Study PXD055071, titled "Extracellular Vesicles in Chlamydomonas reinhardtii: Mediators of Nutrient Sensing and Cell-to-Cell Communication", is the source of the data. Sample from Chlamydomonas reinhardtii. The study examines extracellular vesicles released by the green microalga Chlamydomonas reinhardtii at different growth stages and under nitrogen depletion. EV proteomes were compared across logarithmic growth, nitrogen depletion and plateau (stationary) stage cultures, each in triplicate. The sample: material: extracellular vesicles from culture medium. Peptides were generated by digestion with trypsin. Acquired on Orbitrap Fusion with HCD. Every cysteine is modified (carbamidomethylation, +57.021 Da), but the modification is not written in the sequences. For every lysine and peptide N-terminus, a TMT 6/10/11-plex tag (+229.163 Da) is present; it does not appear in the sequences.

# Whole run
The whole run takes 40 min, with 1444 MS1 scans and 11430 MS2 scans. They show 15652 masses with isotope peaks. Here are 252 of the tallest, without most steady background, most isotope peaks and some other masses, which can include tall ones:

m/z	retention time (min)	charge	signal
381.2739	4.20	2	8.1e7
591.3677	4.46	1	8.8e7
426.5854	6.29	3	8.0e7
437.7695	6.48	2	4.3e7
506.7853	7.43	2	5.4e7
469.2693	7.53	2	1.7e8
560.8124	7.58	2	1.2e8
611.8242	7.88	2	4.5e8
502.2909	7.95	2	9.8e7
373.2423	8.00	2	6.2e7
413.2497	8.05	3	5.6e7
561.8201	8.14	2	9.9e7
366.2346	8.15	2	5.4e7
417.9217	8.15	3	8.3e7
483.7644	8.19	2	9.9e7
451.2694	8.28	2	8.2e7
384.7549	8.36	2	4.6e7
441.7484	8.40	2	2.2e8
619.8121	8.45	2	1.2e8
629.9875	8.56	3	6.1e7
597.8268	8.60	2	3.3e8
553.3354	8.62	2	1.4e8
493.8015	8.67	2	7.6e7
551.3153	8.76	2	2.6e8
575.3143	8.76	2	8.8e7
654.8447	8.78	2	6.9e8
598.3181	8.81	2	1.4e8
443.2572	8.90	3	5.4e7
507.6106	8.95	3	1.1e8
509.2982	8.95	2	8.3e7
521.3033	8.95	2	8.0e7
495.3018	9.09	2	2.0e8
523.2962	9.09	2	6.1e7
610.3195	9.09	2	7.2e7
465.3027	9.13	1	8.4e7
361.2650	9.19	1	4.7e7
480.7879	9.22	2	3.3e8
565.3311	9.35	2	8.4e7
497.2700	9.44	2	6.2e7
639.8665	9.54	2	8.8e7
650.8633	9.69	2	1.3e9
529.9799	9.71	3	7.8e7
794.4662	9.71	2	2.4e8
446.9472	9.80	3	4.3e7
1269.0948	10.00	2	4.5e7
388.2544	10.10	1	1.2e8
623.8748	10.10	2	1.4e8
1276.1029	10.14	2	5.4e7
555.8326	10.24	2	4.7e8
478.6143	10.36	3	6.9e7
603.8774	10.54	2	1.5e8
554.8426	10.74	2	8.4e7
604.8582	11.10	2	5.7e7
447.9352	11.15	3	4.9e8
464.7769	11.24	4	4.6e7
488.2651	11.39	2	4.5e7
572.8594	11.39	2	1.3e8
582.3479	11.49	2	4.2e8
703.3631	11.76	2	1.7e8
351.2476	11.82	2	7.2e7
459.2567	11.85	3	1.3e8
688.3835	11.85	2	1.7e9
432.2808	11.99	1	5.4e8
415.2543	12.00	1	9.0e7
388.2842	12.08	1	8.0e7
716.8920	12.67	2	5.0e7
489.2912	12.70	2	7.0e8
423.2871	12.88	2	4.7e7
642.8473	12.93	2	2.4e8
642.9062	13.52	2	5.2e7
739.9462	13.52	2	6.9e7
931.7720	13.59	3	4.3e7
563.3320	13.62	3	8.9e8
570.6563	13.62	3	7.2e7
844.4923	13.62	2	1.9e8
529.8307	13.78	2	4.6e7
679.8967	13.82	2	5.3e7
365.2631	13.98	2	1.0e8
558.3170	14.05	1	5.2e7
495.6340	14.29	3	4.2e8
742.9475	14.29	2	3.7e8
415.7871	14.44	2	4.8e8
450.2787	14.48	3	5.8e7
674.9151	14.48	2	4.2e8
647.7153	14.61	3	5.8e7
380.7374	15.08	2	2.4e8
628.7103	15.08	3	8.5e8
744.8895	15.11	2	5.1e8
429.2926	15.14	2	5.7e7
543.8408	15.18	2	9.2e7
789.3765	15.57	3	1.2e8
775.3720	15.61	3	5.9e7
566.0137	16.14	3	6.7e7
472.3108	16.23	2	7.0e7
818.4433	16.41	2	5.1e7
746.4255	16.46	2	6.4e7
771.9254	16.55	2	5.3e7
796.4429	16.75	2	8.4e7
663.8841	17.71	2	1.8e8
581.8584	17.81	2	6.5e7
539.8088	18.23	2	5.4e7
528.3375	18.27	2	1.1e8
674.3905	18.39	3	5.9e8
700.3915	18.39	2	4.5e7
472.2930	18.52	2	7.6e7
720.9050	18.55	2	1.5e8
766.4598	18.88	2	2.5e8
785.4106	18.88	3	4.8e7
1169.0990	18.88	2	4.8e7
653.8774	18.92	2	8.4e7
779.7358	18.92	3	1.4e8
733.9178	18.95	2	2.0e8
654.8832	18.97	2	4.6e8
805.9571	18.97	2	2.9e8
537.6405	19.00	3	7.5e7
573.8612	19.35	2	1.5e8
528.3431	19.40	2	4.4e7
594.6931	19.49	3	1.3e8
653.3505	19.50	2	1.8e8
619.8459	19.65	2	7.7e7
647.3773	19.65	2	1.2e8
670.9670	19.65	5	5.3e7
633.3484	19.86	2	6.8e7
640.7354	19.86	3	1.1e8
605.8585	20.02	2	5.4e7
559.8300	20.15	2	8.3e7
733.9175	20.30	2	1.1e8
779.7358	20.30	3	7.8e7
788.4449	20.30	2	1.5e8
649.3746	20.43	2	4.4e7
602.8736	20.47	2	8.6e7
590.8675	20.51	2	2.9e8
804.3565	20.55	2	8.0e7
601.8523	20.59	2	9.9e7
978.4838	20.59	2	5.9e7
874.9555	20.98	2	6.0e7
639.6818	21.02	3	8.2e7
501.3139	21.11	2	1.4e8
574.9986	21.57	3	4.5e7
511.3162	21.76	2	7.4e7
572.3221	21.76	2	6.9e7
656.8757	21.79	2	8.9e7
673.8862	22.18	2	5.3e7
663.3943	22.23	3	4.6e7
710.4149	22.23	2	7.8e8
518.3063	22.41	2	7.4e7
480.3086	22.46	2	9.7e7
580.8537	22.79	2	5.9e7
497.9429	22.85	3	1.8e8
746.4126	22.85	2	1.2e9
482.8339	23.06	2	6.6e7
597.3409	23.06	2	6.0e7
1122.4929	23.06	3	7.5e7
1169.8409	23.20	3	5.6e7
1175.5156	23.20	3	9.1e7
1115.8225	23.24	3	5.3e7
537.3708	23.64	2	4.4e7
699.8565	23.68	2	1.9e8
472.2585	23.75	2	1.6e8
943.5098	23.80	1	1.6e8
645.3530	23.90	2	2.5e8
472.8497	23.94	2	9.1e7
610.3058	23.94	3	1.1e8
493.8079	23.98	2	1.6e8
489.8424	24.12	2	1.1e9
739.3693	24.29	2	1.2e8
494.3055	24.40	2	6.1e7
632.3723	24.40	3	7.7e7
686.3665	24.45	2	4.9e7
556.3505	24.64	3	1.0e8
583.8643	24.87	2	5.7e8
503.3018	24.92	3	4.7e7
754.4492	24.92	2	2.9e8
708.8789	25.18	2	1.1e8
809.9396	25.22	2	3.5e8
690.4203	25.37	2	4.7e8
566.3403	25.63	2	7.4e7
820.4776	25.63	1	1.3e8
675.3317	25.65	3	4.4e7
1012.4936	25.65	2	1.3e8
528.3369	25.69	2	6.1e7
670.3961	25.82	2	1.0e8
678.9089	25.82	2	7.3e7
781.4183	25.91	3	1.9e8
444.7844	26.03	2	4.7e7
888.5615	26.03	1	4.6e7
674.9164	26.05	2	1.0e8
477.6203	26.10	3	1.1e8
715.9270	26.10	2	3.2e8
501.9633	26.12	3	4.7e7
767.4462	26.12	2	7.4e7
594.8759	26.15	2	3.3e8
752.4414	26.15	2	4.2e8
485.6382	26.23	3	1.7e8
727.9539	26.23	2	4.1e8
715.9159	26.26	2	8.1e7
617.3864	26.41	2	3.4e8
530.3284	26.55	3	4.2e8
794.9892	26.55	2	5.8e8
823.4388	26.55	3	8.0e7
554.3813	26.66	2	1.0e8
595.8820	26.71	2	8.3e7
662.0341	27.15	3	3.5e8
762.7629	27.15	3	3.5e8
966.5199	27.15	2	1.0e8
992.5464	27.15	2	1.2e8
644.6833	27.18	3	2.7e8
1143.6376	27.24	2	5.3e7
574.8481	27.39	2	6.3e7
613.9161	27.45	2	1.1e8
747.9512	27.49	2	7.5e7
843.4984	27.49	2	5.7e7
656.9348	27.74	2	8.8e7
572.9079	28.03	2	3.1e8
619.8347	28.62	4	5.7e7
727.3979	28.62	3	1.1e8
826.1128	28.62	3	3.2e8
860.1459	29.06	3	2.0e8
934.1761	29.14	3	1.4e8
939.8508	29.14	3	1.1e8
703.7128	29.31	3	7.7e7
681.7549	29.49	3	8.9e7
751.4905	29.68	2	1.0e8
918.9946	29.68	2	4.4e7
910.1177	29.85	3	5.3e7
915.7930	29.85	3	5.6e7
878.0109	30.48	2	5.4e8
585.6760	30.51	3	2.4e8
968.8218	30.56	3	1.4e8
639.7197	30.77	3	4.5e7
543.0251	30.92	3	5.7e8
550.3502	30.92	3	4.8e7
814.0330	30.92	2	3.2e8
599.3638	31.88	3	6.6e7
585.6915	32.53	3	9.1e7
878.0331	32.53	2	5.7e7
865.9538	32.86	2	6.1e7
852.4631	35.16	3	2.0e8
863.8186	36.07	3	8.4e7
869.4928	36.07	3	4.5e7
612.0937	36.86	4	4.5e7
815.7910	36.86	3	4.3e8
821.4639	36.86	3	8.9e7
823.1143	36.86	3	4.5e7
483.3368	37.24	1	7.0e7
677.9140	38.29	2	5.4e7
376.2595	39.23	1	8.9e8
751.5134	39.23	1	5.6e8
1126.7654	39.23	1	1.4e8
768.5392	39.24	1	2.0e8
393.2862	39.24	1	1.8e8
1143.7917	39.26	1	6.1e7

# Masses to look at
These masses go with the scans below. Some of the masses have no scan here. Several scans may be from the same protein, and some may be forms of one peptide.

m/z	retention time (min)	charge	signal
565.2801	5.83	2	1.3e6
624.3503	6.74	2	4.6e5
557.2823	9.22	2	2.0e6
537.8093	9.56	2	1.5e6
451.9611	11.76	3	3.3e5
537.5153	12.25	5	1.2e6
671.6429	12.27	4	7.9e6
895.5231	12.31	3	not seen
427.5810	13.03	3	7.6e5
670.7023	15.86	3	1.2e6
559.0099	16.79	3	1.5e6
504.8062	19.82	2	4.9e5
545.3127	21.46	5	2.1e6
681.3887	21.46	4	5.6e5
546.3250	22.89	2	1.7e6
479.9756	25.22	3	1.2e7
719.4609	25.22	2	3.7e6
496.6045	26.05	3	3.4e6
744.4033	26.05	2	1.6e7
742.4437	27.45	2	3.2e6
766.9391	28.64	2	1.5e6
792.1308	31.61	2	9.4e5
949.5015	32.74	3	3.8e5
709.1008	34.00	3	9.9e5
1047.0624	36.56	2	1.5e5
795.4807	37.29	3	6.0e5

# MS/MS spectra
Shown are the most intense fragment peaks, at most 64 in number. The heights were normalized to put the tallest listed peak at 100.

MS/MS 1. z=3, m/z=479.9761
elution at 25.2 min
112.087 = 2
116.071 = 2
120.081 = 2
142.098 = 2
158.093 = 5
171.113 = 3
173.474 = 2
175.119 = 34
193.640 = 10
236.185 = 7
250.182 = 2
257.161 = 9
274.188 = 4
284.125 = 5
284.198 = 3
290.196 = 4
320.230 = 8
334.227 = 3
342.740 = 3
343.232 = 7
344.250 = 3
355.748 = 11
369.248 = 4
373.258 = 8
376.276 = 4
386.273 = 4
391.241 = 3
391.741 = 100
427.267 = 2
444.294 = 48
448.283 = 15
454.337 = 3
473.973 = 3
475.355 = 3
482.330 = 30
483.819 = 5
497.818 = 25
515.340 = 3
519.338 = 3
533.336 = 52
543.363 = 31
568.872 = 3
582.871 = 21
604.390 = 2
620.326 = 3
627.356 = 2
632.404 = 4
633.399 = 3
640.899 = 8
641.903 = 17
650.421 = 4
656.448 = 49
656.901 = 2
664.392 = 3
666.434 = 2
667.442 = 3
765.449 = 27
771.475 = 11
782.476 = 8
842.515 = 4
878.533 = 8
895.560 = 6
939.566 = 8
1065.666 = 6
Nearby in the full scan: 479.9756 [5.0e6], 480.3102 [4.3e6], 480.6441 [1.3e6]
Fragment annotation: 175.119 = y1 +R, 274.188 = y2 +V, 373.258 = y3 +V, 444.294 = y4 +A, 543.363 = y5 +V, 656.448 = y6 +L, 771.475 = y7 +D, 842.515 = y8 +A, 939.566 = y9 +P, 386.273 = b1 +R, 193.640 = b1++, 250.182 = b2++ +L, 667.442 = b4 +PA, 334.227 = b4++, 782.476 = b5 +D, 391.741 = b5++, 895.560 = b6 +L, 448.283 = b6++, 497.818 = b7++ +V, 1065.666 = b8 +A, 533.336 = b8++, 582.871 = b9++ +V, 632.404 = b10++ +V, 158.093 = y1-NH3, 257.161 = y2-NH3, 427.267 = y4-NH3, 482.330 = b2-NH3, 290.196 = b3-NH3++, 650.421 = b4-NH3, 765.449 = b5-NH3, 878.533 = b6-NH3, 473.973 = prec-H2O+++, 171.113 = int. VA, 284.125 = int. PAD, 284.198 = int. LVA, 369.248 = int. VAVV, 112.087 = imm(R-NH3)
Proposed peptide: RLPADLVAVVR [99%]
Protein: Uncharacterized protein (CHLRE_08g362550v5, A8J4D6)

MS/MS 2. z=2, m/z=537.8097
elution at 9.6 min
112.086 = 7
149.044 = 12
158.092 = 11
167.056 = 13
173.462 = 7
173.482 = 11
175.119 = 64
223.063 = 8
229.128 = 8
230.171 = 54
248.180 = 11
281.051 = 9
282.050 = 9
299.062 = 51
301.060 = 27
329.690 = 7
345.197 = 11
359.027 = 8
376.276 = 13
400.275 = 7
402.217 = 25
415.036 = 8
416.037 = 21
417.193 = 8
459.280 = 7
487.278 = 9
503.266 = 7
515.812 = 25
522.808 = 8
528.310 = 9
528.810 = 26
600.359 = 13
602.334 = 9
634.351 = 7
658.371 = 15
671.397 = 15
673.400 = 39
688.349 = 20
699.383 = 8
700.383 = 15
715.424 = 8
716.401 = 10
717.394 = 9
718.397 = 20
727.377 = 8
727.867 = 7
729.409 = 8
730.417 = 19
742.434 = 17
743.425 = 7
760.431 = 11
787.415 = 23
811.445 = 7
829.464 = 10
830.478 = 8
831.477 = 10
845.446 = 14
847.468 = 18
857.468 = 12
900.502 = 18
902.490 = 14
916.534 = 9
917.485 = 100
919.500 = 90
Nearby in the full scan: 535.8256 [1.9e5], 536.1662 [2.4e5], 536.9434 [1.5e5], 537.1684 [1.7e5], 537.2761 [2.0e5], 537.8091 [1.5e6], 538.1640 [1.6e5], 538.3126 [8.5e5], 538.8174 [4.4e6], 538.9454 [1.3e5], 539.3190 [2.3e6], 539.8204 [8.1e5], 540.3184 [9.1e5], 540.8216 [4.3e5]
Fragment annotation: 175.119 = y1 +R, 730.417 = y8, 345.197 = b1 +D, 487.278 = b3 +AA, 600.359 = b4 +L, 671.397 = b5 +A, 742.434 = b6 +A, 829.464 = b7 +S, 900.502 = b8 +A, 158.092 = y1-NH3, 229.128 = y2-NH3, 811.445 = b7-H2O, 459.280 = a3, 528.810 = prec-H2O++, 112.086 = imm(R-NH3), 230.171 = whole tag
Proposed peptide: DAALAASAR [80%] or other [20%]
Protein: PHD-type domain-containing protein (CHLRE_16g675950v5, A0A2K3CVE3), if the peptide is right

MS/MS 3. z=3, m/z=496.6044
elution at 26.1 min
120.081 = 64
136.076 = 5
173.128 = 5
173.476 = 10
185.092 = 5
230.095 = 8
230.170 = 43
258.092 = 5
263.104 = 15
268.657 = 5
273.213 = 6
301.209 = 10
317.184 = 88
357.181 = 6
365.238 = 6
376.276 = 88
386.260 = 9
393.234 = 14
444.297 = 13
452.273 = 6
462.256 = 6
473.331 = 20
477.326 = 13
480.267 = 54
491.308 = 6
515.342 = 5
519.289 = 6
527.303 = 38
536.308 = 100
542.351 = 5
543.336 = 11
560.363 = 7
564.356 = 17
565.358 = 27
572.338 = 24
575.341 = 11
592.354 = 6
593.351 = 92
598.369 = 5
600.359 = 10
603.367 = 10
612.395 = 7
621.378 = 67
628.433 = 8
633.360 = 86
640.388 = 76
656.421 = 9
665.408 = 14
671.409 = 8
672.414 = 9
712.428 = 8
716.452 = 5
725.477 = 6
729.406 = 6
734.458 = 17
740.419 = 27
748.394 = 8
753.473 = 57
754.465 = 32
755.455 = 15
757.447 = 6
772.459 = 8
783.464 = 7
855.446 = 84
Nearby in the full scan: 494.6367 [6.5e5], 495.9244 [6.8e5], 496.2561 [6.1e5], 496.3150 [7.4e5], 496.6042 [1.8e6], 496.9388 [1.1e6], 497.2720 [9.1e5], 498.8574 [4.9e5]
Fragment annotation: 376.276 = y1 +K, 536.308 = y2 +C, 268.657 = y2++, 633.360 = y3 +P, 317.184 = y3++, 748.394 = y4 +D, 393.234 = b1 +Y, 480.267 = b2 +S, 593.351 = b3 +L, 740.419 = b4 +F, 855.446 = b5 +D, 462.256 = b2-H2O, 575.341 = b3-H2O, 365.238 = a1, 452.273 = a2, 565.358 = a3, 712.428 = a4, 230.095 = int. PC-CO, 258.092 = int. PC, 263.104 = int. FD, 120.081 = imm(F), 136.076 = imm(Y), 230.170 = whole tag
Proposed peptide: YSLFDPCK [99%]
Protein: ADP,ATP carrier protein (CHLRE_08g358526v5, A8JID6)

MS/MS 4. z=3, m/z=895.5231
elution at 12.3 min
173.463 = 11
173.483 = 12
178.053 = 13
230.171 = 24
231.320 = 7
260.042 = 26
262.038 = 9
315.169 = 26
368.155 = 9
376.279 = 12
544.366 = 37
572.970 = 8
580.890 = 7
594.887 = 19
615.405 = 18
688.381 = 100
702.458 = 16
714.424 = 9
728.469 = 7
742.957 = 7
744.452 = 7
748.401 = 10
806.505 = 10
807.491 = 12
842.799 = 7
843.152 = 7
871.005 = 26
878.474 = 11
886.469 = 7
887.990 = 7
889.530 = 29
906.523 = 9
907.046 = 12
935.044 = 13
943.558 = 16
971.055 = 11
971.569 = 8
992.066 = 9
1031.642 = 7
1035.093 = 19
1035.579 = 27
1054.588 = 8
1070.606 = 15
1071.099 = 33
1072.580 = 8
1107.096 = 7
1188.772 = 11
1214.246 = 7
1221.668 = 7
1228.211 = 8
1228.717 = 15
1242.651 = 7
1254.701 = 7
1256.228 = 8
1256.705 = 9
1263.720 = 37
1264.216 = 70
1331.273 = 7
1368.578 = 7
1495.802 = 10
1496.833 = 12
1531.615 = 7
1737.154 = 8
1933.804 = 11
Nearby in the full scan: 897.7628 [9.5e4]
Fragment annotation: 376.279 = y1 +K, 544.366 = y3 +PA, 615.405 = y4 +A, 744.452 = y5 +E, 943.558 = y8 +AGA, 1072.580 = y9 +E, 1495.802 = y13, 748.401 = y13++, 702.458 = b2 +KD, 1188.772 = b4 +EK, 594.887 = b4++, 806.505 = b8++, 871.005 = b9++ +E, 906.523 = b10++ +A, 935.044 = b11++ +G, 1035.093 = b13++ +AE, 1070.606 = b14++ +A, 1054.588 = y9-H2O, 889.530 = prec-NH3+++, 230.171 = whole tag, 1071.099 = b14++ M+1
Proposed peptide: KDEKPPTQEAGAEAPAK via the M+1 peak [99%]
Protein: Histone H2B.1 (H2B, P50565)

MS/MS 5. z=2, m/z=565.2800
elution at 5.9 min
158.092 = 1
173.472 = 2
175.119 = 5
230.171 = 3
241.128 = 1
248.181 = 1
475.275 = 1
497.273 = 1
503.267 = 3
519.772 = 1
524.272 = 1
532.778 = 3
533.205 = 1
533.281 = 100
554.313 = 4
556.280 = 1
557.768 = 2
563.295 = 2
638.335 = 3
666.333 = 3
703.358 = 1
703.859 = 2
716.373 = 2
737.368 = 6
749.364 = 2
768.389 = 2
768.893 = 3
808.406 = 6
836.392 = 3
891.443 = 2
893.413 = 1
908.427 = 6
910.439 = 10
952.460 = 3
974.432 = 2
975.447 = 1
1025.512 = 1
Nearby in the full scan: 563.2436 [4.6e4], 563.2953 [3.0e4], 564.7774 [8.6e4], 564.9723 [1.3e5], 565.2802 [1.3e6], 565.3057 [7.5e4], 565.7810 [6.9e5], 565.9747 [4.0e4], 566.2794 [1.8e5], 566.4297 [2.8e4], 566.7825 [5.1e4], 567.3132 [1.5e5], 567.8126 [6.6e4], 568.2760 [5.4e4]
Fragment annotation: 175.119 = y1 +R, 503.267 = b3 +SGE, 666.333 = b4 +Y, 737.368 = b5 +A, 808.406 = b6 +A, 158.092 = y1-NH3, 563.295 = y5-CH4SO, 749.364 = y7-CH4SO, 891.443 = b7-CH4SO, 475.275 = a3, 638.335 = a4, 533.281 = prec-CH4SO++, 556.280 = prec-H2O++, 230.171 = whole tag
Proposed peptide: SGEYAAM(ox)R [90%]
Protein: Uncharacterized protein (CHLRE_08g362550v5, A8J4D6)

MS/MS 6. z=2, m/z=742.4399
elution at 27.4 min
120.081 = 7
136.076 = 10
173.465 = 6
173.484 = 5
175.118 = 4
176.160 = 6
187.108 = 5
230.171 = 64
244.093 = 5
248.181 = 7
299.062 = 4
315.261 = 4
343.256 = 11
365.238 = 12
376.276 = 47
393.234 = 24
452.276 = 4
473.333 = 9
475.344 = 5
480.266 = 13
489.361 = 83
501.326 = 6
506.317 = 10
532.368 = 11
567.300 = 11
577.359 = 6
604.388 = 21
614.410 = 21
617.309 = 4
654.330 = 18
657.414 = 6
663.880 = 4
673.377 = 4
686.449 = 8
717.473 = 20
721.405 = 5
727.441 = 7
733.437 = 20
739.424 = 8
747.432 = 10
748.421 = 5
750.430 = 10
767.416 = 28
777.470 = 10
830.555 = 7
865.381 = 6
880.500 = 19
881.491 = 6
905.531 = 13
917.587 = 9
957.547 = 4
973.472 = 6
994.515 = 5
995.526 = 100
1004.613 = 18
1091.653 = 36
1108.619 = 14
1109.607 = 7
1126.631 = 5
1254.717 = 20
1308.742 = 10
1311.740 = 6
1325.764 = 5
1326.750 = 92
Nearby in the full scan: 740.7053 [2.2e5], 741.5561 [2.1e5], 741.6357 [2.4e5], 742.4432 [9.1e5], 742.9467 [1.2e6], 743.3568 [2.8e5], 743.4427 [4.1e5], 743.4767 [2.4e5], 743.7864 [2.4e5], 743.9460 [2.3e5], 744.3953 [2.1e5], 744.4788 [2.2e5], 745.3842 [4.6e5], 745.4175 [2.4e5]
Fragment annotation: 376.276 = y1 +K, 489.361 = y2 +L, 604.388 = y3 +D, 717.473 = y4 +L, 830.555 = y5 +L, 917.587 = y6 +S, 1004.613 = y7 +S, 1091.653 = y8 +S, 393.234 = b1 +Y, 480.266 = b2 +S, 567.300 = b3 +S, 654.330 = b4 +S, 767.416 = b5 +L, 880.500 = b6 +L, 995.526 = b7 +D, 1108.619 = b8 +L, 365.238 = a1, 452.276 = a2, 739.424 = a5, 733.437 = prec-H2O++, 136.076 = imm(Y), 230.171 = whole tag
Proposed peptide: YSSSLLDLK [99%]
Protein: Uncharacterized protein (CHLRE_12g520300v5, A0A2K3D413)

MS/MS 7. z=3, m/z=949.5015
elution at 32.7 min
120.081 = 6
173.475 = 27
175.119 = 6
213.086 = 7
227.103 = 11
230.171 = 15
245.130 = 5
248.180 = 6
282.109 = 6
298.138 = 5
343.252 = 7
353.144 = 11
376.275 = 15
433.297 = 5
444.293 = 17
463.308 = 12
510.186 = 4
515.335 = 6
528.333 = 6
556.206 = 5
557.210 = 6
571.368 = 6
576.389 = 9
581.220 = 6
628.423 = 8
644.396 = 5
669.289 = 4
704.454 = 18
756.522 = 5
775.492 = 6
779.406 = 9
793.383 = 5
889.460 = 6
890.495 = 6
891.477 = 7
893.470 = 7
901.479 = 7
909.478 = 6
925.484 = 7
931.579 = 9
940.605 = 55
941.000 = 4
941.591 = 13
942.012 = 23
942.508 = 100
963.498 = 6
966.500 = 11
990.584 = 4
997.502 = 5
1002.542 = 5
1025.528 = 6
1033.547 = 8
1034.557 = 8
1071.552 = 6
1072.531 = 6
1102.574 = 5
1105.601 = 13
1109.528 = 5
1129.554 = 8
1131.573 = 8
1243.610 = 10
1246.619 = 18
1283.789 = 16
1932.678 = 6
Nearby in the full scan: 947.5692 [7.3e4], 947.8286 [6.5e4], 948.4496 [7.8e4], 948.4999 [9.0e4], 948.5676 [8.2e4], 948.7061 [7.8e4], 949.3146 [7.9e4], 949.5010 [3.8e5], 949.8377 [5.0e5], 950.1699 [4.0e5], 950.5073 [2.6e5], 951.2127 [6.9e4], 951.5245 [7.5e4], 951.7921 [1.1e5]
Fragment annotation: 376.275 = y1 +K, 463.308 = y2 +S, 576.389 = y3 +L, 704.454 = y5 +GA, 931.579 = y7 +NL, 343.252 = b1 +L, 571.368 = b3 +ID, 889.460 = b6 +TCG, 1002.542 = b7 +L, 1131.573 = b8 +E, 1246.619 = b9 +D, 1129.554 = y20-H2O++, 1243.610 = y22-H2O++, 230.171 = whole tag
Proposed peptide: LIDTCGLEDPEAGDTVNLGALSK [99%]
Protein: Translocase of chloroplast 34 homolog, chloroplastic (TOC34, A8HYJ1)

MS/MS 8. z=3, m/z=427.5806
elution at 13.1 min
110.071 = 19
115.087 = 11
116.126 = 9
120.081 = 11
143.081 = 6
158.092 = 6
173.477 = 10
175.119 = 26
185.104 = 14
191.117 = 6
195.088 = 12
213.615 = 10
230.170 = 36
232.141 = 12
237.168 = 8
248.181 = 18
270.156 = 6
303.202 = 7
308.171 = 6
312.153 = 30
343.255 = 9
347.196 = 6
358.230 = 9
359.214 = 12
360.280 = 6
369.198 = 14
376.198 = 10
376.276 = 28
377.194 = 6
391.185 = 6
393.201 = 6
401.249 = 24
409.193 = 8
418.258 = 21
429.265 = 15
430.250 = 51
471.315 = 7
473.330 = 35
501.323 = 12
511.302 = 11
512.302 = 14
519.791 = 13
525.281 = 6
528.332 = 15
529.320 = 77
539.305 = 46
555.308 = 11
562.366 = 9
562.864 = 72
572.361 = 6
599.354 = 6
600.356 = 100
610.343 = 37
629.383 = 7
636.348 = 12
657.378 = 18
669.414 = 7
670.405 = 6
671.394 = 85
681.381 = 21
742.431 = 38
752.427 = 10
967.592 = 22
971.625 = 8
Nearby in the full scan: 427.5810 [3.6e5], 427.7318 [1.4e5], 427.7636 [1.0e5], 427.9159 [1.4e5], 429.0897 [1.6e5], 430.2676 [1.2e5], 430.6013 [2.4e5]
Fragment annotation: 175.119 = y1 +R, 232.141 = y2 +G, 369.198 = y3 +H, 185.104 = y3++, 213.615 = y4++ +G, 539.305 = y5 +L, 270.156 = y5++, 610.343 = y6 +A, 681.381 = y7 +A, 359.214 = b1 +E, 430.250 = b2 +A, 529.320 = b3 +V, 600.356 = b4 +A, 671.394 = b5 +A, 742.431 = b6 +A, 158.092 = y1-NH3, 409.193 = y4-NH3, 501.323 = a3, 572.361 = a4, 115.087 = int. AA-CO, 143.081 = int. AA, 195.088 = int. GH, 308.171 = int. LGH, 110.071 = imm(H), 230.170 = whole tag
Proposed peptide: EAVAAALGHGR [99%]
Protein: Uncharacterized protein (CHLRE_08g362550v5, A8J4D6)

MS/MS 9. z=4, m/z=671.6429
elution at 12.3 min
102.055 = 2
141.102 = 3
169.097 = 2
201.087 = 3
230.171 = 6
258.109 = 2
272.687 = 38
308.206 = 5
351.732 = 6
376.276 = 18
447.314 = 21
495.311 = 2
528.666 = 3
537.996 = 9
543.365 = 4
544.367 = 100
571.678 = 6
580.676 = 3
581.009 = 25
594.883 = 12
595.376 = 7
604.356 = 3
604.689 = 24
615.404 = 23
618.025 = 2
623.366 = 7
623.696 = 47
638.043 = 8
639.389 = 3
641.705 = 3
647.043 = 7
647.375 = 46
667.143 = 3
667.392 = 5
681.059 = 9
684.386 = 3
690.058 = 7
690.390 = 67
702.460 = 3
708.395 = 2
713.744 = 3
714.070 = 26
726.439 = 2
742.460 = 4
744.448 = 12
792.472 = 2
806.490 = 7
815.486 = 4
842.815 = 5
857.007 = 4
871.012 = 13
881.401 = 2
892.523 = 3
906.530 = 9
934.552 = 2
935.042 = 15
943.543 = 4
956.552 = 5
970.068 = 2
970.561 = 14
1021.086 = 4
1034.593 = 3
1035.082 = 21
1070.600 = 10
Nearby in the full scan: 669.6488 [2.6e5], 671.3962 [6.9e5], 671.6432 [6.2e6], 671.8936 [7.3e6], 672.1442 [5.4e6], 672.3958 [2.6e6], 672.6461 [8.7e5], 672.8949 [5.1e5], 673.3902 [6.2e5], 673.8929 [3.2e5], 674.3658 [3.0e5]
Fragment annotation: 376.276 = y1 +K, 447.314 = y2 +A, 544.367 = y3 +P, 272.687 = y3++, 615.404 = y4 +A, 308.206 = y4++, 744.448 = y5 +E, 815.486 = y6 +A, 943.543 = y8 +AG, 702.460 = b2 +KD, 351.732 = b2++, 594.883 = b4++ +EK, 742.460 = b7++ +PPT, 495.311 = b7+++, 806.490 = b8++ +Q, 537.996 = b8+++, 871.012 = b9++ +E, 581.009 = b9+++, 906.530 = b10++ +A, 604.689 = b10+++, 935.042 = b11++ +G, 623.696 = b11+++, 970.561 = b12++ +A, 647.375 = b12+++, 1035.082 = b13++ +E, 690.390 = b13+++, 1070.600 = b14++ +A, 714.070 = b14+++, 726.439 = y5-H2O, 667.143 = prec-H2O++++, 667.392 = prec-NH3++++, 141.102 = int. AP-CO, 169.097 = int. AP, 201.087 = int. EA, 258.109 = int. QE, 102.055 = imm(E), 230.171 = whole tag
Proposed peptide: KDEKPPTQEAGAEAPAK [99%]
Protein: Histone H2B.1 (H2B, P50565)

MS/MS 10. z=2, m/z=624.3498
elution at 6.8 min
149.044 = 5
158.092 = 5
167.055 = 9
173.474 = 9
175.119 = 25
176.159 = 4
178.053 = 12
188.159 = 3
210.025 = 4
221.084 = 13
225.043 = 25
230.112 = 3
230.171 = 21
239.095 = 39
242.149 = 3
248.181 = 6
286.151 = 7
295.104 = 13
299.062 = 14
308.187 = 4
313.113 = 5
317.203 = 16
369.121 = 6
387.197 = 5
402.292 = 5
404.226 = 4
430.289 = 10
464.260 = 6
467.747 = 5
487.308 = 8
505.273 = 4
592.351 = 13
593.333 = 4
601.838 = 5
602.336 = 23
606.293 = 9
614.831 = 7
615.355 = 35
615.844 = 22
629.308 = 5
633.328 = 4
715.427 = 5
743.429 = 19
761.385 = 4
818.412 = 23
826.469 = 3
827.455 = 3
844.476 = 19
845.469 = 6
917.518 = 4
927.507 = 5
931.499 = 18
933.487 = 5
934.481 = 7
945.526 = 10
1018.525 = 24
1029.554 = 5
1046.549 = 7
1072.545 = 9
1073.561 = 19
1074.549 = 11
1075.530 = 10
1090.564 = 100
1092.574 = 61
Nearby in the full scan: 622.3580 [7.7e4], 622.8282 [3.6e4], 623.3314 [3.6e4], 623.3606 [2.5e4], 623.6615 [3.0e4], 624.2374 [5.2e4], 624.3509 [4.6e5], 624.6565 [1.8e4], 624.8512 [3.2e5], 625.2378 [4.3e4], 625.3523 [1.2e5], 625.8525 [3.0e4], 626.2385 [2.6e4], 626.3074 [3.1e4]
Fragment annotation: 175.119 = y1 +R, 404.226 = y3 +TQ, 505.273 = y4 +T, 633.328 = y5 +Q, 761.385 = y6 +Q, 818.412 = y7 +G, 931.499 = y8 +L, 317.203 = b1 +S, 430.289 = b2 +L, 487.308 = b3 +G, 615.355 = b4 +Q, 743.429 = b5 +Q, 844.476 = b6 +T, 945.526 = b7 +T, 1073.561 = b8 +Q, 158.092 = y1-NH3, 286.151 = y2-NH3, 387.197 = y3-NH3, 826.469 = b6-H2O, 827.455 = b6-NH3, 927.507 = b7-H2O, 402.292 = a2, 715.427 = a5, 615.844 = prec-NH3++, 230.171 = whole tag
Proposed peptide: SLGQQTTQR [99%]
Protein: pantothenate kinase (CHLRE_13g591400v5, A0A2K3D138)

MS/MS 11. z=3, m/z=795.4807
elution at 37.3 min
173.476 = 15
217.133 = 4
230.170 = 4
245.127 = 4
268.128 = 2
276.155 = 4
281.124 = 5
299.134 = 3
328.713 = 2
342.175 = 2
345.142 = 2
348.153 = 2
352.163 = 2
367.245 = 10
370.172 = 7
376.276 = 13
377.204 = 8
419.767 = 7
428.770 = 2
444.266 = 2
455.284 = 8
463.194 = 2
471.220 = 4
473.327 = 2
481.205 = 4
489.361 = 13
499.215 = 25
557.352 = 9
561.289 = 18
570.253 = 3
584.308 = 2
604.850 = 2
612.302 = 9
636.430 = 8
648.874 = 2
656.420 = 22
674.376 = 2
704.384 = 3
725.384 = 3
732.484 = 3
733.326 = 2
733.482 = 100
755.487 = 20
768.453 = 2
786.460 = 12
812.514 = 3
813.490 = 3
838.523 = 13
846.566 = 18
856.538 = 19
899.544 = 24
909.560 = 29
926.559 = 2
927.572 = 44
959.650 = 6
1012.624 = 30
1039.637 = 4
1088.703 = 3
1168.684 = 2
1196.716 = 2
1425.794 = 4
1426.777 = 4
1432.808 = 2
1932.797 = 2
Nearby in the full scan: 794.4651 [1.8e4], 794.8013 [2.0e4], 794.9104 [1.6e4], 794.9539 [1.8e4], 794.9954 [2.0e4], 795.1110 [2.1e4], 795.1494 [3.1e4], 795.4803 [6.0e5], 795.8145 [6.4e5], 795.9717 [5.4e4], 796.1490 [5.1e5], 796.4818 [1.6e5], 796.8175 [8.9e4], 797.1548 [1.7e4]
Fragment annotation: 376.276 = y1 +K, 489.361 = y2 +L, 636.430 = y3 +F, 733.482 = y4 +P, 367.245 = y4++, 846.566 = y5 +I, 959.650 = y6 +I, 1088.703 = y7 +E, 444.266 = b2 +DV, 557.352 = b3 +L, 656.420 = b4 +V, 755.487 = b5 +V, 856.538 = b6 +T, 927.572 = b7 +A, 1168.684 = b10 +PGS, 838.523 = b6-H2O, 909.560 = b7-H2O, 217.133 = int. PF-CO, 245.127 = int. PF, 299.134 = int. PGSG, 345.142 = int. SGAE, 370.172 = int. PGSGA, 499.215 = int. PGSGAE, 230.170 = whole tag
Proposed peptide: DVLVVTAPGSGAEIIPFLK [99%]
Protein: ADP,ATP carrier protein (CHLRE_08g358526v5, A8JID6)

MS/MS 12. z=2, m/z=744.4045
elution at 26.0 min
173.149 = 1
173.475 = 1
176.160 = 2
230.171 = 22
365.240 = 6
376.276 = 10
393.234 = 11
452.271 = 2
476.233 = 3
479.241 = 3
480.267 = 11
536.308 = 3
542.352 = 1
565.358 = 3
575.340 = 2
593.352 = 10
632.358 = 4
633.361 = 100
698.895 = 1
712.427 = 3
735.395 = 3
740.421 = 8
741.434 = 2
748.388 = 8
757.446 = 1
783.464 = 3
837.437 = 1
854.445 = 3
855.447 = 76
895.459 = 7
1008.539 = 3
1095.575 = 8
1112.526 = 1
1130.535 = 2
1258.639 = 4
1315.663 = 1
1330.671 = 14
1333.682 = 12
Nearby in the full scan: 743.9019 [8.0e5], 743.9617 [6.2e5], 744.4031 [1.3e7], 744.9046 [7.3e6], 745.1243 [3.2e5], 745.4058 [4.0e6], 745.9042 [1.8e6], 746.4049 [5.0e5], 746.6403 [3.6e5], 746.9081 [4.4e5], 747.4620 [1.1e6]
The same neutral mass as scan 3, at another charge and at about the same time. Shared peaks include scan 3's b2, b3, b4, b5, y1, y2, y3 and y4.
Fragment annotation: 376.276 = y1 +K, 536.308 = y2 +C, 633.361 = y3 +P, 748.388 = y4 +D, 895.459 = y5 +F, 1008.539 = y6 +L, 1095.575 = y7 +S, 393.234 = b1 +Y, 480.267 = b2 +S, 593.352 = b3 +L, 740.421 = b4 +F, 855.447 = b5 +D, 1112.526 = b7 +PC, 575.340 = b3-H2O, 837.437 = b5-H2O, 365.240 = a1, 452.271 = a2, 565.358 = a3, 712.427 = a4, 735.395 = prec-H2O++, 230.171 = whole tag
Proposed peptide: YSLFDPCK [99%]
Protein: ADP,ATP carrier protein (CHLRE_08g358526v5, A8JID6)

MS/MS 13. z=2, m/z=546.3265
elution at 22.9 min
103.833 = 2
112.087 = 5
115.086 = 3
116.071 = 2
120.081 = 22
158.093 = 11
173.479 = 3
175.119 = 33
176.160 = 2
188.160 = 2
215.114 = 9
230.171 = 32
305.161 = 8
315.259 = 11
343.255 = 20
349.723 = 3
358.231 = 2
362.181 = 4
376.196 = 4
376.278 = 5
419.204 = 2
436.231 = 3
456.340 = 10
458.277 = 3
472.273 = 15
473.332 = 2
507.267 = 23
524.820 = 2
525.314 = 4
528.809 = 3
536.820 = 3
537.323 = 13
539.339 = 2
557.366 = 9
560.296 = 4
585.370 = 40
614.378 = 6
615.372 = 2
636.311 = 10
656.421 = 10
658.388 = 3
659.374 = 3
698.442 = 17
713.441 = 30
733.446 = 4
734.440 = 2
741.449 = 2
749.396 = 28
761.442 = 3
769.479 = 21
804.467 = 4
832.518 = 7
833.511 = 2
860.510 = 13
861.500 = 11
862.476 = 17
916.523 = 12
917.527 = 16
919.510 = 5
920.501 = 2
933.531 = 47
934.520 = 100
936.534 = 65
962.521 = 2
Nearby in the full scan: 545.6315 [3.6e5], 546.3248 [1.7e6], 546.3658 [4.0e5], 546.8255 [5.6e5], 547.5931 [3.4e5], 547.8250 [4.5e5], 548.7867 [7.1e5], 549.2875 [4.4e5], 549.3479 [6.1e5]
Fragment annotation: 175.119 = y1 +R, 436.231 = y4 +GFG, 507.267 = y5 +A, 636.311 = y6 +E, 749.396 = y7 +L, 343.255 = b1 +L, 456.340 = b2 +L, 656.421 = b4 +EA, 713.441 = b5 +G, 860.510 = b6 +F, 917.527 = b7 +G, 158.093 = y1-NH3, 215.114 = y2-NH3, 362.181 = y3-NH3, 419.204 = y4-NH3, 315.259 = a1, 832.518 = a6, 537.323 = prec-H2O++, 112.087 = imm(R-NH3), 120.081 = imm(F), 230.171 = whole tag
Proposed peptide: LLEAGFGR [99%]
Protein: Uncharacterized protein (CHLRE_19g751197v5, A0A2K3CNG0)

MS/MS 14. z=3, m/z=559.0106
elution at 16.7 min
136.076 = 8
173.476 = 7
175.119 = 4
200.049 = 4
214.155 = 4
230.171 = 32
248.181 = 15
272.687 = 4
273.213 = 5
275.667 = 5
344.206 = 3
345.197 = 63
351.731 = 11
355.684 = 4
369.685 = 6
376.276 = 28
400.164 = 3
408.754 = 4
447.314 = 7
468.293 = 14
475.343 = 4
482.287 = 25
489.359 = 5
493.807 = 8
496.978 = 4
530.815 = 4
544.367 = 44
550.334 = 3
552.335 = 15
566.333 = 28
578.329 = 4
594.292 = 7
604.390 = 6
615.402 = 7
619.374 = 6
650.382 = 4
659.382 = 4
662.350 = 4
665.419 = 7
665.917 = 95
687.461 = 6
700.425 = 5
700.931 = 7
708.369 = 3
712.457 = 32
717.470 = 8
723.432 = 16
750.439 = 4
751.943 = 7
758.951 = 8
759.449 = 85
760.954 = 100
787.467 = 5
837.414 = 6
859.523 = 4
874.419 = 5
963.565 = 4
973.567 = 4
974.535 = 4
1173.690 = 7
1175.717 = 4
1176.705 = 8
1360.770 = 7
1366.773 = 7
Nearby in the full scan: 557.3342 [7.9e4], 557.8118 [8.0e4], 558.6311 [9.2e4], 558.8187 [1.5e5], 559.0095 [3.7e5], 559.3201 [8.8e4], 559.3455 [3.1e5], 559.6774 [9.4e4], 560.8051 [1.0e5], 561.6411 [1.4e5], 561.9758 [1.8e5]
Fragment annotation: 376.276 = y1 +K, 447.314 = y2 +A, 544.367 = y3 +P, 272.687 = y3++, 615.402 = y4 +A, 712.457 = y5 +P, 859.523 = y6 +F, 665.917 = y9++ +GGK, 345.197 = b1 +N(deam), 408.754 = b4++ +GGK, 963.565 = b5 +F, 482.287 = b5++, 530.815 = b6++ +P, 566.333 = b7++ +A, 650.382 = b9++ +PA, 619.374 = int. GGKF, 230.171 = whole tag
Proposed peptide: N(deam)GGKFPAPAK [99%]
Protein: Uncharacterized protein (CHLRE_01g011000v5, A8HP90)

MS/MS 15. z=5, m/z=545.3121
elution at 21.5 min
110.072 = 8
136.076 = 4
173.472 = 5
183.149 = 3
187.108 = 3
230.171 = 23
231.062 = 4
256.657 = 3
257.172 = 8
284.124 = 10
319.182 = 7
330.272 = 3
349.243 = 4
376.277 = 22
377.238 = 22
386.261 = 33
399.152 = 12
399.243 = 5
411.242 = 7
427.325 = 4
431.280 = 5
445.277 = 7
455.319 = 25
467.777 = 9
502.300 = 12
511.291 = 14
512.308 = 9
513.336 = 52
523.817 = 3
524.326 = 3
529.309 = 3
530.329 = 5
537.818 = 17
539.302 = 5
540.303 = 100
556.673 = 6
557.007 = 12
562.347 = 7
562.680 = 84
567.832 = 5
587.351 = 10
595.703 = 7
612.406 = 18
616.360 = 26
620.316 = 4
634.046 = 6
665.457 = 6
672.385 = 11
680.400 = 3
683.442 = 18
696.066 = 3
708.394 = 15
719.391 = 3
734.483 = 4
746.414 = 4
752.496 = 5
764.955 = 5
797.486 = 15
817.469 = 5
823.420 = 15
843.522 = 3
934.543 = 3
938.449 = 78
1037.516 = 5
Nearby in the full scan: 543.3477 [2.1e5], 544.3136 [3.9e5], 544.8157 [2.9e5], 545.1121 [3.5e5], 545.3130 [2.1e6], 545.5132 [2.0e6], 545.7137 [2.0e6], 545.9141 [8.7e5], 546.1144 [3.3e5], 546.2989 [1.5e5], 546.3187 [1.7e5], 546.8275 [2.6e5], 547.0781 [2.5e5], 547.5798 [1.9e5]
Fragment annotation: 376.277 = y1 +K, 513.336 = y2 +H, 257.172 = y2++, 612.406 = y3 +V, 683.442 = y4 +A, 797.486 = y5 +N, 399.243 = y5++, 934.543 = y6 +H, 467.777 = y6++, 511.291 = y7++ +S, 567.832 = y8++ +L, 616.360 = y9++ +P, 411.242 = y9+++, 530.329 = y10+++ +K, 843.522 = y11++ +P, 562.680 = y11+++, 595.703 = y12+++ +V, 634.046 = y13+++ +D, 672.385 = y14+++ +D, 696.066 = y15+++ +A, 377.238 = b1 +F, 540.303 = b2 +Y, 708.394 = b4 +PA, 823.420 = b5 +D, 938.449 = b6 +D, 1037.516 = b7 +V, 746.414 = b9++ +PK, 349.243 = a1, 512.308 = a2, 680.400 = a4, 231.062 = int. DD, 284.124 = int. PAD, 399.152 = int. PADD, 427.325 = int. PK-CO, 455.319 = int. PK, 620.316 = int. PLSHNA, 665.457 = int. PKPL, 110.072 = imm(H), 136.076 = imm(Y), 230.171 = whole tag
Proposed peptide: FYPADDVPKPLSHNAVHK [99%]
Protein: Uncharacterized protein (CHLRE_01g011000v5, A8HP90)

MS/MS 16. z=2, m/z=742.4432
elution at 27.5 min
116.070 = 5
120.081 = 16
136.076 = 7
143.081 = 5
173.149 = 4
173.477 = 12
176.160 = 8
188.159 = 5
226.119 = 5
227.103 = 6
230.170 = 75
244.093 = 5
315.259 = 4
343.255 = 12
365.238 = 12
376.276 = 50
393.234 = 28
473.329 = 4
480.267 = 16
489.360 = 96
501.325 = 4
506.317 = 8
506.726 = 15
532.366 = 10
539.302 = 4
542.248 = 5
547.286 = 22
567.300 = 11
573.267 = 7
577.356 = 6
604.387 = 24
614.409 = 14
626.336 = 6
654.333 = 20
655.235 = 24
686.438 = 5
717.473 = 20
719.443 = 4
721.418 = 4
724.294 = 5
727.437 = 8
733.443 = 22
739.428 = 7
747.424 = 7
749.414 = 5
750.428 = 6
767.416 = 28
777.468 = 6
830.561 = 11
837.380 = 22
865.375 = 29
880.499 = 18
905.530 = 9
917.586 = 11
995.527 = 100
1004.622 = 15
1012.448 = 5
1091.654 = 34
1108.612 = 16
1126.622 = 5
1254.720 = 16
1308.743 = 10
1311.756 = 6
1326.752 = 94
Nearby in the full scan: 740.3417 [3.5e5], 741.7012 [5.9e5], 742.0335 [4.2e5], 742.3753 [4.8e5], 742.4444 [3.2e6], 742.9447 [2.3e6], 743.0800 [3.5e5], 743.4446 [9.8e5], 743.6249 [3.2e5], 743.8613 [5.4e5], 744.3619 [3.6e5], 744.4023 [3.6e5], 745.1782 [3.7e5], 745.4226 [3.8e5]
The same precursor as scan 6 and at about the same time. Recurring here: that scan's y1, y2, y3, y4, y5, y6, y7 and y8.
Fragment annotation: 376.276 = y1 +K, 489.360 = y2 +L, 604.387 = y3 +D, 717.473 = y4 +L, 830.561 = y5 +L, 917.586 = y6 +S, 1004.622 = y7 +S, 1091.654 = y8 +S, 393.234 = b1 +Y, 480.267 = b2 +S, 567.300 = b3 +S, 654.333 = b4 +S, 767.416 = b5 +L, 880.499 = b6 +L, 995.527 = b7 +D, 1108.612 = b8 +L, 365.238 = a1, 539.302 = a3, 626.336 = a4, 733.443 = prec-H2O++, 136.076 = imm(Y), 230.170 = whole tag
Proposed peptide: YSSSLLDLK [99%]
Protein: Uncharacterized protein (CHLRE_12g520300v5, A0A2K3D413)

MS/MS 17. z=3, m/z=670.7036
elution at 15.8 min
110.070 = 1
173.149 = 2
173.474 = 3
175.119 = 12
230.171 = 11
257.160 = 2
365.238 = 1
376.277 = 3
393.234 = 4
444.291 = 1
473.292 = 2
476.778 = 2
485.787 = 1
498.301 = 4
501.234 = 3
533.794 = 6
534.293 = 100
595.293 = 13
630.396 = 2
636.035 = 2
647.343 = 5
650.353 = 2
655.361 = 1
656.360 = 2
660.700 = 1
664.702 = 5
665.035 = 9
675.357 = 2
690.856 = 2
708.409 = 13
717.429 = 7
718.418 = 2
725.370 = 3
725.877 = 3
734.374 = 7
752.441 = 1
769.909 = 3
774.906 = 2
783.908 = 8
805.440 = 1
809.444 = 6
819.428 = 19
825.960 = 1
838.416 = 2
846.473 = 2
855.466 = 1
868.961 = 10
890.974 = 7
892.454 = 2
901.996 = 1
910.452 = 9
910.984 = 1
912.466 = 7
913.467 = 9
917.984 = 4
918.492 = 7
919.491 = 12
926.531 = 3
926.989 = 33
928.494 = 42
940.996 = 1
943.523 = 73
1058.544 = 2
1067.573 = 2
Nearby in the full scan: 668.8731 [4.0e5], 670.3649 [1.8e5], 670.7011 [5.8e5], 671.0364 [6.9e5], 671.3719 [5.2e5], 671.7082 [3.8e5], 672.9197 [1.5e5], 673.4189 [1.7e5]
Fragment annotation: 175.119 = y1 +R, 444.291 = y4 +AVV, 630.396 = y6 +SV, 717.429 = y7 +S, 846.473 = y8 +E, 943.523 = y9 +P, 1058.544 = y10 +D, 708.409 = y11++ +K, 809.444 = y13++ +SD, 393.234 = b1 +Y, 595.293 = b3 +SD, 476.778 = b4++ +K, 1067.573 = b5 +D, 534.293 = b5++, 647.343 = b7++ +PE, 690.856 = b8++ +S, 734.374 = b9++ +S, 783.908 = b10++ +V, 819.428 = b11++ +A, 868.961 = b12++ +V, 918.492 = b13++ +V, 257.160 = y2-NH3, 725.370 = b9-H2O++, 774.906 = b10-H2O++, 365.238 = a1, 664.702 = prec-H2O+++, 665.035 = prec-NH3+++, 473.292 = int. DK, 675.357 = int. SDKD, 230.171 = whole tag, 725.877 = b9-H2O++ M+1
Proposed peptide: YSDKDPESSVAVVR [99%]
Protein: RRM domain-containing protein (CHLRE_02g101950v5, A0A2K3E2C0)

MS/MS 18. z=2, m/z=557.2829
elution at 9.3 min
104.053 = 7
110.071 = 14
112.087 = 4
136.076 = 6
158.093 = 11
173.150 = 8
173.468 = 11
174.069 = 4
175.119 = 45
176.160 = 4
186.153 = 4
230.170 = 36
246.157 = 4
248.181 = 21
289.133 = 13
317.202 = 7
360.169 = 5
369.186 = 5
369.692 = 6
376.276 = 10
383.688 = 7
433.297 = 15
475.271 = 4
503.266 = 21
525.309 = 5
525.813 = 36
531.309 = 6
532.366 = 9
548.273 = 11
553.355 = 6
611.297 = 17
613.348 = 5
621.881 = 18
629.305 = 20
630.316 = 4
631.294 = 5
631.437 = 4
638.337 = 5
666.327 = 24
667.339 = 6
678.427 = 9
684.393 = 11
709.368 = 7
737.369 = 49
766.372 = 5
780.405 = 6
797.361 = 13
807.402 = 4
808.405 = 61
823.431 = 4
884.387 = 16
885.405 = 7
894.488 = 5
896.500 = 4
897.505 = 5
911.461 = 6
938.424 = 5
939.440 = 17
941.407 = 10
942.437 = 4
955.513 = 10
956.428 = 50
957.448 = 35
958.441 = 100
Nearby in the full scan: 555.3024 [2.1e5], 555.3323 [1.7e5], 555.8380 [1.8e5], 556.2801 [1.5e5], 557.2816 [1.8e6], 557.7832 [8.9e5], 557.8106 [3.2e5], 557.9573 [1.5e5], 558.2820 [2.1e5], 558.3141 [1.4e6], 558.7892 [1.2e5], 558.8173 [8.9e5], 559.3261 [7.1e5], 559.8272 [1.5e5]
Compared with scan 5, this peptide measures about 15.99 Da lighter. The peaks in common include that scan's b3, b4, b5, b6 and y1.
Fragment annotation: 175.119 = y1 +R, 611.297 = y5, 797.361 = y7 +GE, 317.202 = b1 +S, 503.266 = b3 +GE, 666.327 = b4 +Y, 737.369 = b5 +A, 808.405 = b6 +A, 939.440 = b7 +M, 158.093 = y1-NH3, 289.133 = y2-NH3, 360.169 = y3-NH3, 475.271 = a3, 638.337 = a4, 709.368 = a5, 780.405 = a6, 548.273 = prec-H2O++, 104.053 = imm(M), 112.087 = imm(R-NH3), 136.076 = imm(Y), 230.170 = whole tag
Proposed peptide: SGEYAAMR [99%]
Protein: Uncharacterized protein (CHLRE_08g362550v5, A8J4D6)

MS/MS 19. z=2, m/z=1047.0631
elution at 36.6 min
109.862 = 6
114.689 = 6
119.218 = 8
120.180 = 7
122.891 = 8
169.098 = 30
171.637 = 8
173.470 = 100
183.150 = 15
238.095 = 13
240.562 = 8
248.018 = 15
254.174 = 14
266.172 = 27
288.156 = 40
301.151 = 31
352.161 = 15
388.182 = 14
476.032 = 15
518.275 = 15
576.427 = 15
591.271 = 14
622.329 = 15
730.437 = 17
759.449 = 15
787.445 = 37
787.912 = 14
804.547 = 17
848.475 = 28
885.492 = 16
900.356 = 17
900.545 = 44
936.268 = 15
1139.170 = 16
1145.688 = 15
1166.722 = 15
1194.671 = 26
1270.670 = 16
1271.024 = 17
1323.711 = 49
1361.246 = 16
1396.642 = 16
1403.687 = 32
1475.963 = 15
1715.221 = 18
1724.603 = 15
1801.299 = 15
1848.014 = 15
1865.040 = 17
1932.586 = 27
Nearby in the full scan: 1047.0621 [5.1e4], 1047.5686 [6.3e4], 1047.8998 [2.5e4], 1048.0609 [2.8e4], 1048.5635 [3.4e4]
Fragment annotation: -
Proposed peptide: unassigned

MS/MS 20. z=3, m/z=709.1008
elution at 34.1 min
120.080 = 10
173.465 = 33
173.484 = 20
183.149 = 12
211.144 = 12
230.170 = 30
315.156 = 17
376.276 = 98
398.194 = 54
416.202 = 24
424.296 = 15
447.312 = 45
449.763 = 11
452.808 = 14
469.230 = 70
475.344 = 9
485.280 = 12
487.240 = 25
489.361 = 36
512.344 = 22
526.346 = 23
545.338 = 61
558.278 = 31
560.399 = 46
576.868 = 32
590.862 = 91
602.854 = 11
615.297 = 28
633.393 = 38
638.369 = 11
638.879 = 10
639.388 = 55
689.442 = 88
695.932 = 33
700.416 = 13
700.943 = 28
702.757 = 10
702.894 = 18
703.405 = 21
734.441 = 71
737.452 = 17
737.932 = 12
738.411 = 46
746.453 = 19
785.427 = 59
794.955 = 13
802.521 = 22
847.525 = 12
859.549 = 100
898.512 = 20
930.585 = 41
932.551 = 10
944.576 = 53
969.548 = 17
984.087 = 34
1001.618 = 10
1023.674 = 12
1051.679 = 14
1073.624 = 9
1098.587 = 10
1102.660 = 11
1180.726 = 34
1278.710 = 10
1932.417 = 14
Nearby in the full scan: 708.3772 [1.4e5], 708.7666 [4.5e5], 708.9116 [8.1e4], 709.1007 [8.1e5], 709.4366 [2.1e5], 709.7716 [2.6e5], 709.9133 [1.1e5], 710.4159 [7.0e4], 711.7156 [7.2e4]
Fragment annotation: 376.276 = y1 +K, 447.312 = y2 +A, 633.393 = y3 +W, 734.441 = y4 +T, 847.525 = y5 +I, 944.576 = y6 +P, 1073.624 = y7 +E, 424.296 = b3++ +KFL, 452.808 = b4++ +G, 1051.679 = b5 +F, 526.346 = b5++, 1180.726 = b6 +E, 590.862 = b6++, 639.388 = b7++ +P, 695.932 = b8++ +I, 746.453 = b9++ +T, 737.452 = b9-H2O++, 737.932 = b9-NH3++, 1023.674 = a5, 702.757 = prec-H2O+++, 120.080 = imm(F), 230.170 = whole tag
Proposed peptide: KFLGFEPITWAK via the M+1 peak [99%]
Protein: ADP,ATP carrier protein (CHLRE_08g358526v5, A8JID6)

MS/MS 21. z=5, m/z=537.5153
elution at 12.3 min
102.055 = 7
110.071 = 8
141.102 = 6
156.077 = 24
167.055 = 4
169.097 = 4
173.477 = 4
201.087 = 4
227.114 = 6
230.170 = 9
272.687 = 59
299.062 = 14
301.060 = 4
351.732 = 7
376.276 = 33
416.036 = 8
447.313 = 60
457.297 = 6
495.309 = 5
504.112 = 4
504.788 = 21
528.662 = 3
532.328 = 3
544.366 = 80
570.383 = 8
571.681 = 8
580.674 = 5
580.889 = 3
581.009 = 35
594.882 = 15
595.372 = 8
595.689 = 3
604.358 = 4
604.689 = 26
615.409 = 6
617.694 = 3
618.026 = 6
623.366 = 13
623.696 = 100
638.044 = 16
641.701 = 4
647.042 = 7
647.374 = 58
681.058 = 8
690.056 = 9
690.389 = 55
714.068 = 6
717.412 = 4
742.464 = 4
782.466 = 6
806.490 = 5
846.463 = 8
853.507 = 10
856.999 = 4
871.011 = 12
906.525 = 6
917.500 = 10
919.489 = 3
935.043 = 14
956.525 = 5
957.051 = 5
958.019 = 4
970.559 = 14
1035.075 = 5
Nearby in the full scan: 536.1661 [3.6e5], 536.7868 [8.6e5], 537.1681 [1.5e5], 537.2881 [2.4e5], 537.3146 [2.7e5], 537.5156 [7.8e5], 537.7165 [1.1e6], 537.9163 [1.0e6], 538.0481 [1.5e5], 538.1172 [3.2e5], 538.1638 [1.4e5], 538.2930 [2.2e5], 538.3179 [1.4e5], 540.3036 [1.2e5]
The same neutral mass as scan 9, in a different charge state and at about the same time. The peaks in common include that scan's b13++, b13+++, b14+++, y1, y2, y3, y3++ and y4.
Fragment annotation: 376.276 = y1 +K, 447.313 = y2 +A, 544.366 = y3 +P, 272.687 = y3++, 615.409 = y4 +A, 351.732 = b2++ +KD, 594.882 = b4++ +EK, 742.464 = b7++ +PPT, 495.309 = b7+++, 806.490 = b8++ +Q, 871.011 = b9++ +E, 581.009 = b9+++, 906.525 = b10++ +A, 604.689 = b10+++, 935.043 = b11++ +G, 623.696 = b11+++, 970.559 = b12++ +A, 647.374 = b12+++, 1035.075 = b13++ +E, 690.389 = b13+++, 714.068 = b14+++ +A, 141.102 = int. AP-CO, 169.097 = int. AP, 201.087 = int. EA, 102.055 = imm(E), 230.170 = whole tag
Proposed peptide: KDEKPPTQEAGAEAPAK [99%]
Protein: Histone H2B.1 (H2B, P50565)

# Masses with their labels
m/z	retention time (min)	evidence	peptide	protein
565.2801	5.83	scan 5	SGEYAAM(ox)R	Uncharacterized protein (A8J4D6)
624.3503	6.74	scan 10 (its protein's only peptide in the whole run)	SLGQQTTQR	pantothenate kinase (A0A2K3D138) (rests on one peptide)
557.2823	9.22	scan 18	SGEYAAMR	Uncharacterized protein (A8J4D6)
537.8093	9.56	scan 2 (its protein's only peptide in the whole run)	DAALAASAR (uncertain)	PHD-type domain-containing protein (A0A2K3CVE3), if the peptide is right (rests on one peptide)
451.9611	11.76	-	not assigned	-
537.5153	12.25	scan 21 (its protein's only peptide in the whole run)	KDEKPPTQEAGAEAPAK	H2B (rests on one peptide)
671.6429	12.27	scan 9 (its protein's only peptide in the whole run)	KDEKPPTQEAGAEAPAK	H2B (rests on one peptide)
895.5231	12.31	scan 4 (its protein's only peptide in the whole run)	KDEKPPTQEAGAEAPAK via the M+1 peak	H2B (rests on one peptide)
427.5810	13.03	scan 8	EAVAAALGHGR	Uncharacterized protein (A8J4D6)
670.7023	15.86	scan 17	YSDKDPESSVAVVR	RRM domain-containing protein (A0A2K3E2C0)
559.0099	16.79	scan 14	N(deam)GGKFPAPAK	Uncharacterized protein (A8HP90)
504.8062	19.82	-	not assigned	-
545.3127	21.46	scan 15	FYPADDVPKPLSHNAVHK	Uncharacterized protein (A8HP90)
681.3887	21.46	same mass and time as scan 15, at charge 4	FYPADDVPKPLSHNAVHK	Uncharacterized protein (A8HP90)
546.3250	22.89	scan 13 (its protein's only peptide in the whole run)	LLEAGFGR	Uncharacterized protein (A0A2K3CNG0) (rests on one peptide)
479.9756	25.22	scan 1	RLPADLVAVVR	Uncharacterized protein (A8J4D6)
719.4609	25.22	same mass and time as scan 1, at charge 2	RLPADLVAVVR	Uncharacterized protein (A8J4D6)
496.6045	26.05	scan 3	YSLFDPCK	ADP,ATP carrier protein (A8JID6)
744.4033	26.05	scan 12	YSLFDPCK	ADP,ATP carrier protein (A8JID6)
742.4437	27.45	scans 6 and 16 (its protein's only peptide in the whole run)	YSSSLLDLK	Uncharacterized protein (A0A2K3D413) (rests on one peptide)
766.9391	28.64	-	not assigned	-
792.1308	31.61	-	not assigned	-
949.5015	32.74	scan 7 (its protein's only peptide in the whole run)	LIDTCGLEDPEAGDTVNLGALSK	TOC34 (rests on one peptide)
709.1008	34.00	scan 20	KFLGFEPITWAK via the M+1 peak	ADP,ATP carrier protein (A8JID6)
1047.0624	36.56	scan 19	not assigned	-
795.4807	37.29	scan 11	DVLVVTAPGSGAEIIPFLK	ADP,ATP carrier protein (A8JID6)

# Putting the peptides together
- Scans 1, 5, 8 and 18: 3 peptides of Uncharacterized protein (CHLRE_08g362550v5, A8J4D6). These scans cover residues 98-108, 232-239 and 332-342 of its 342 residues.
- Scans 3, 11, 12 and 20: 3 peptides of ADP,ATP carrier protein (CHLRE_08g358526v5, A8JID6). These scans cover residues 79-90, 113-131 and 472-479 of its 577 residues.
- Scans 14 and 15: 2 peptides of Uncharacterized protein (CHLRE_01g011000v5, A8HP90). These scans cover residues 33-42 and 56-73 of its 223 residues.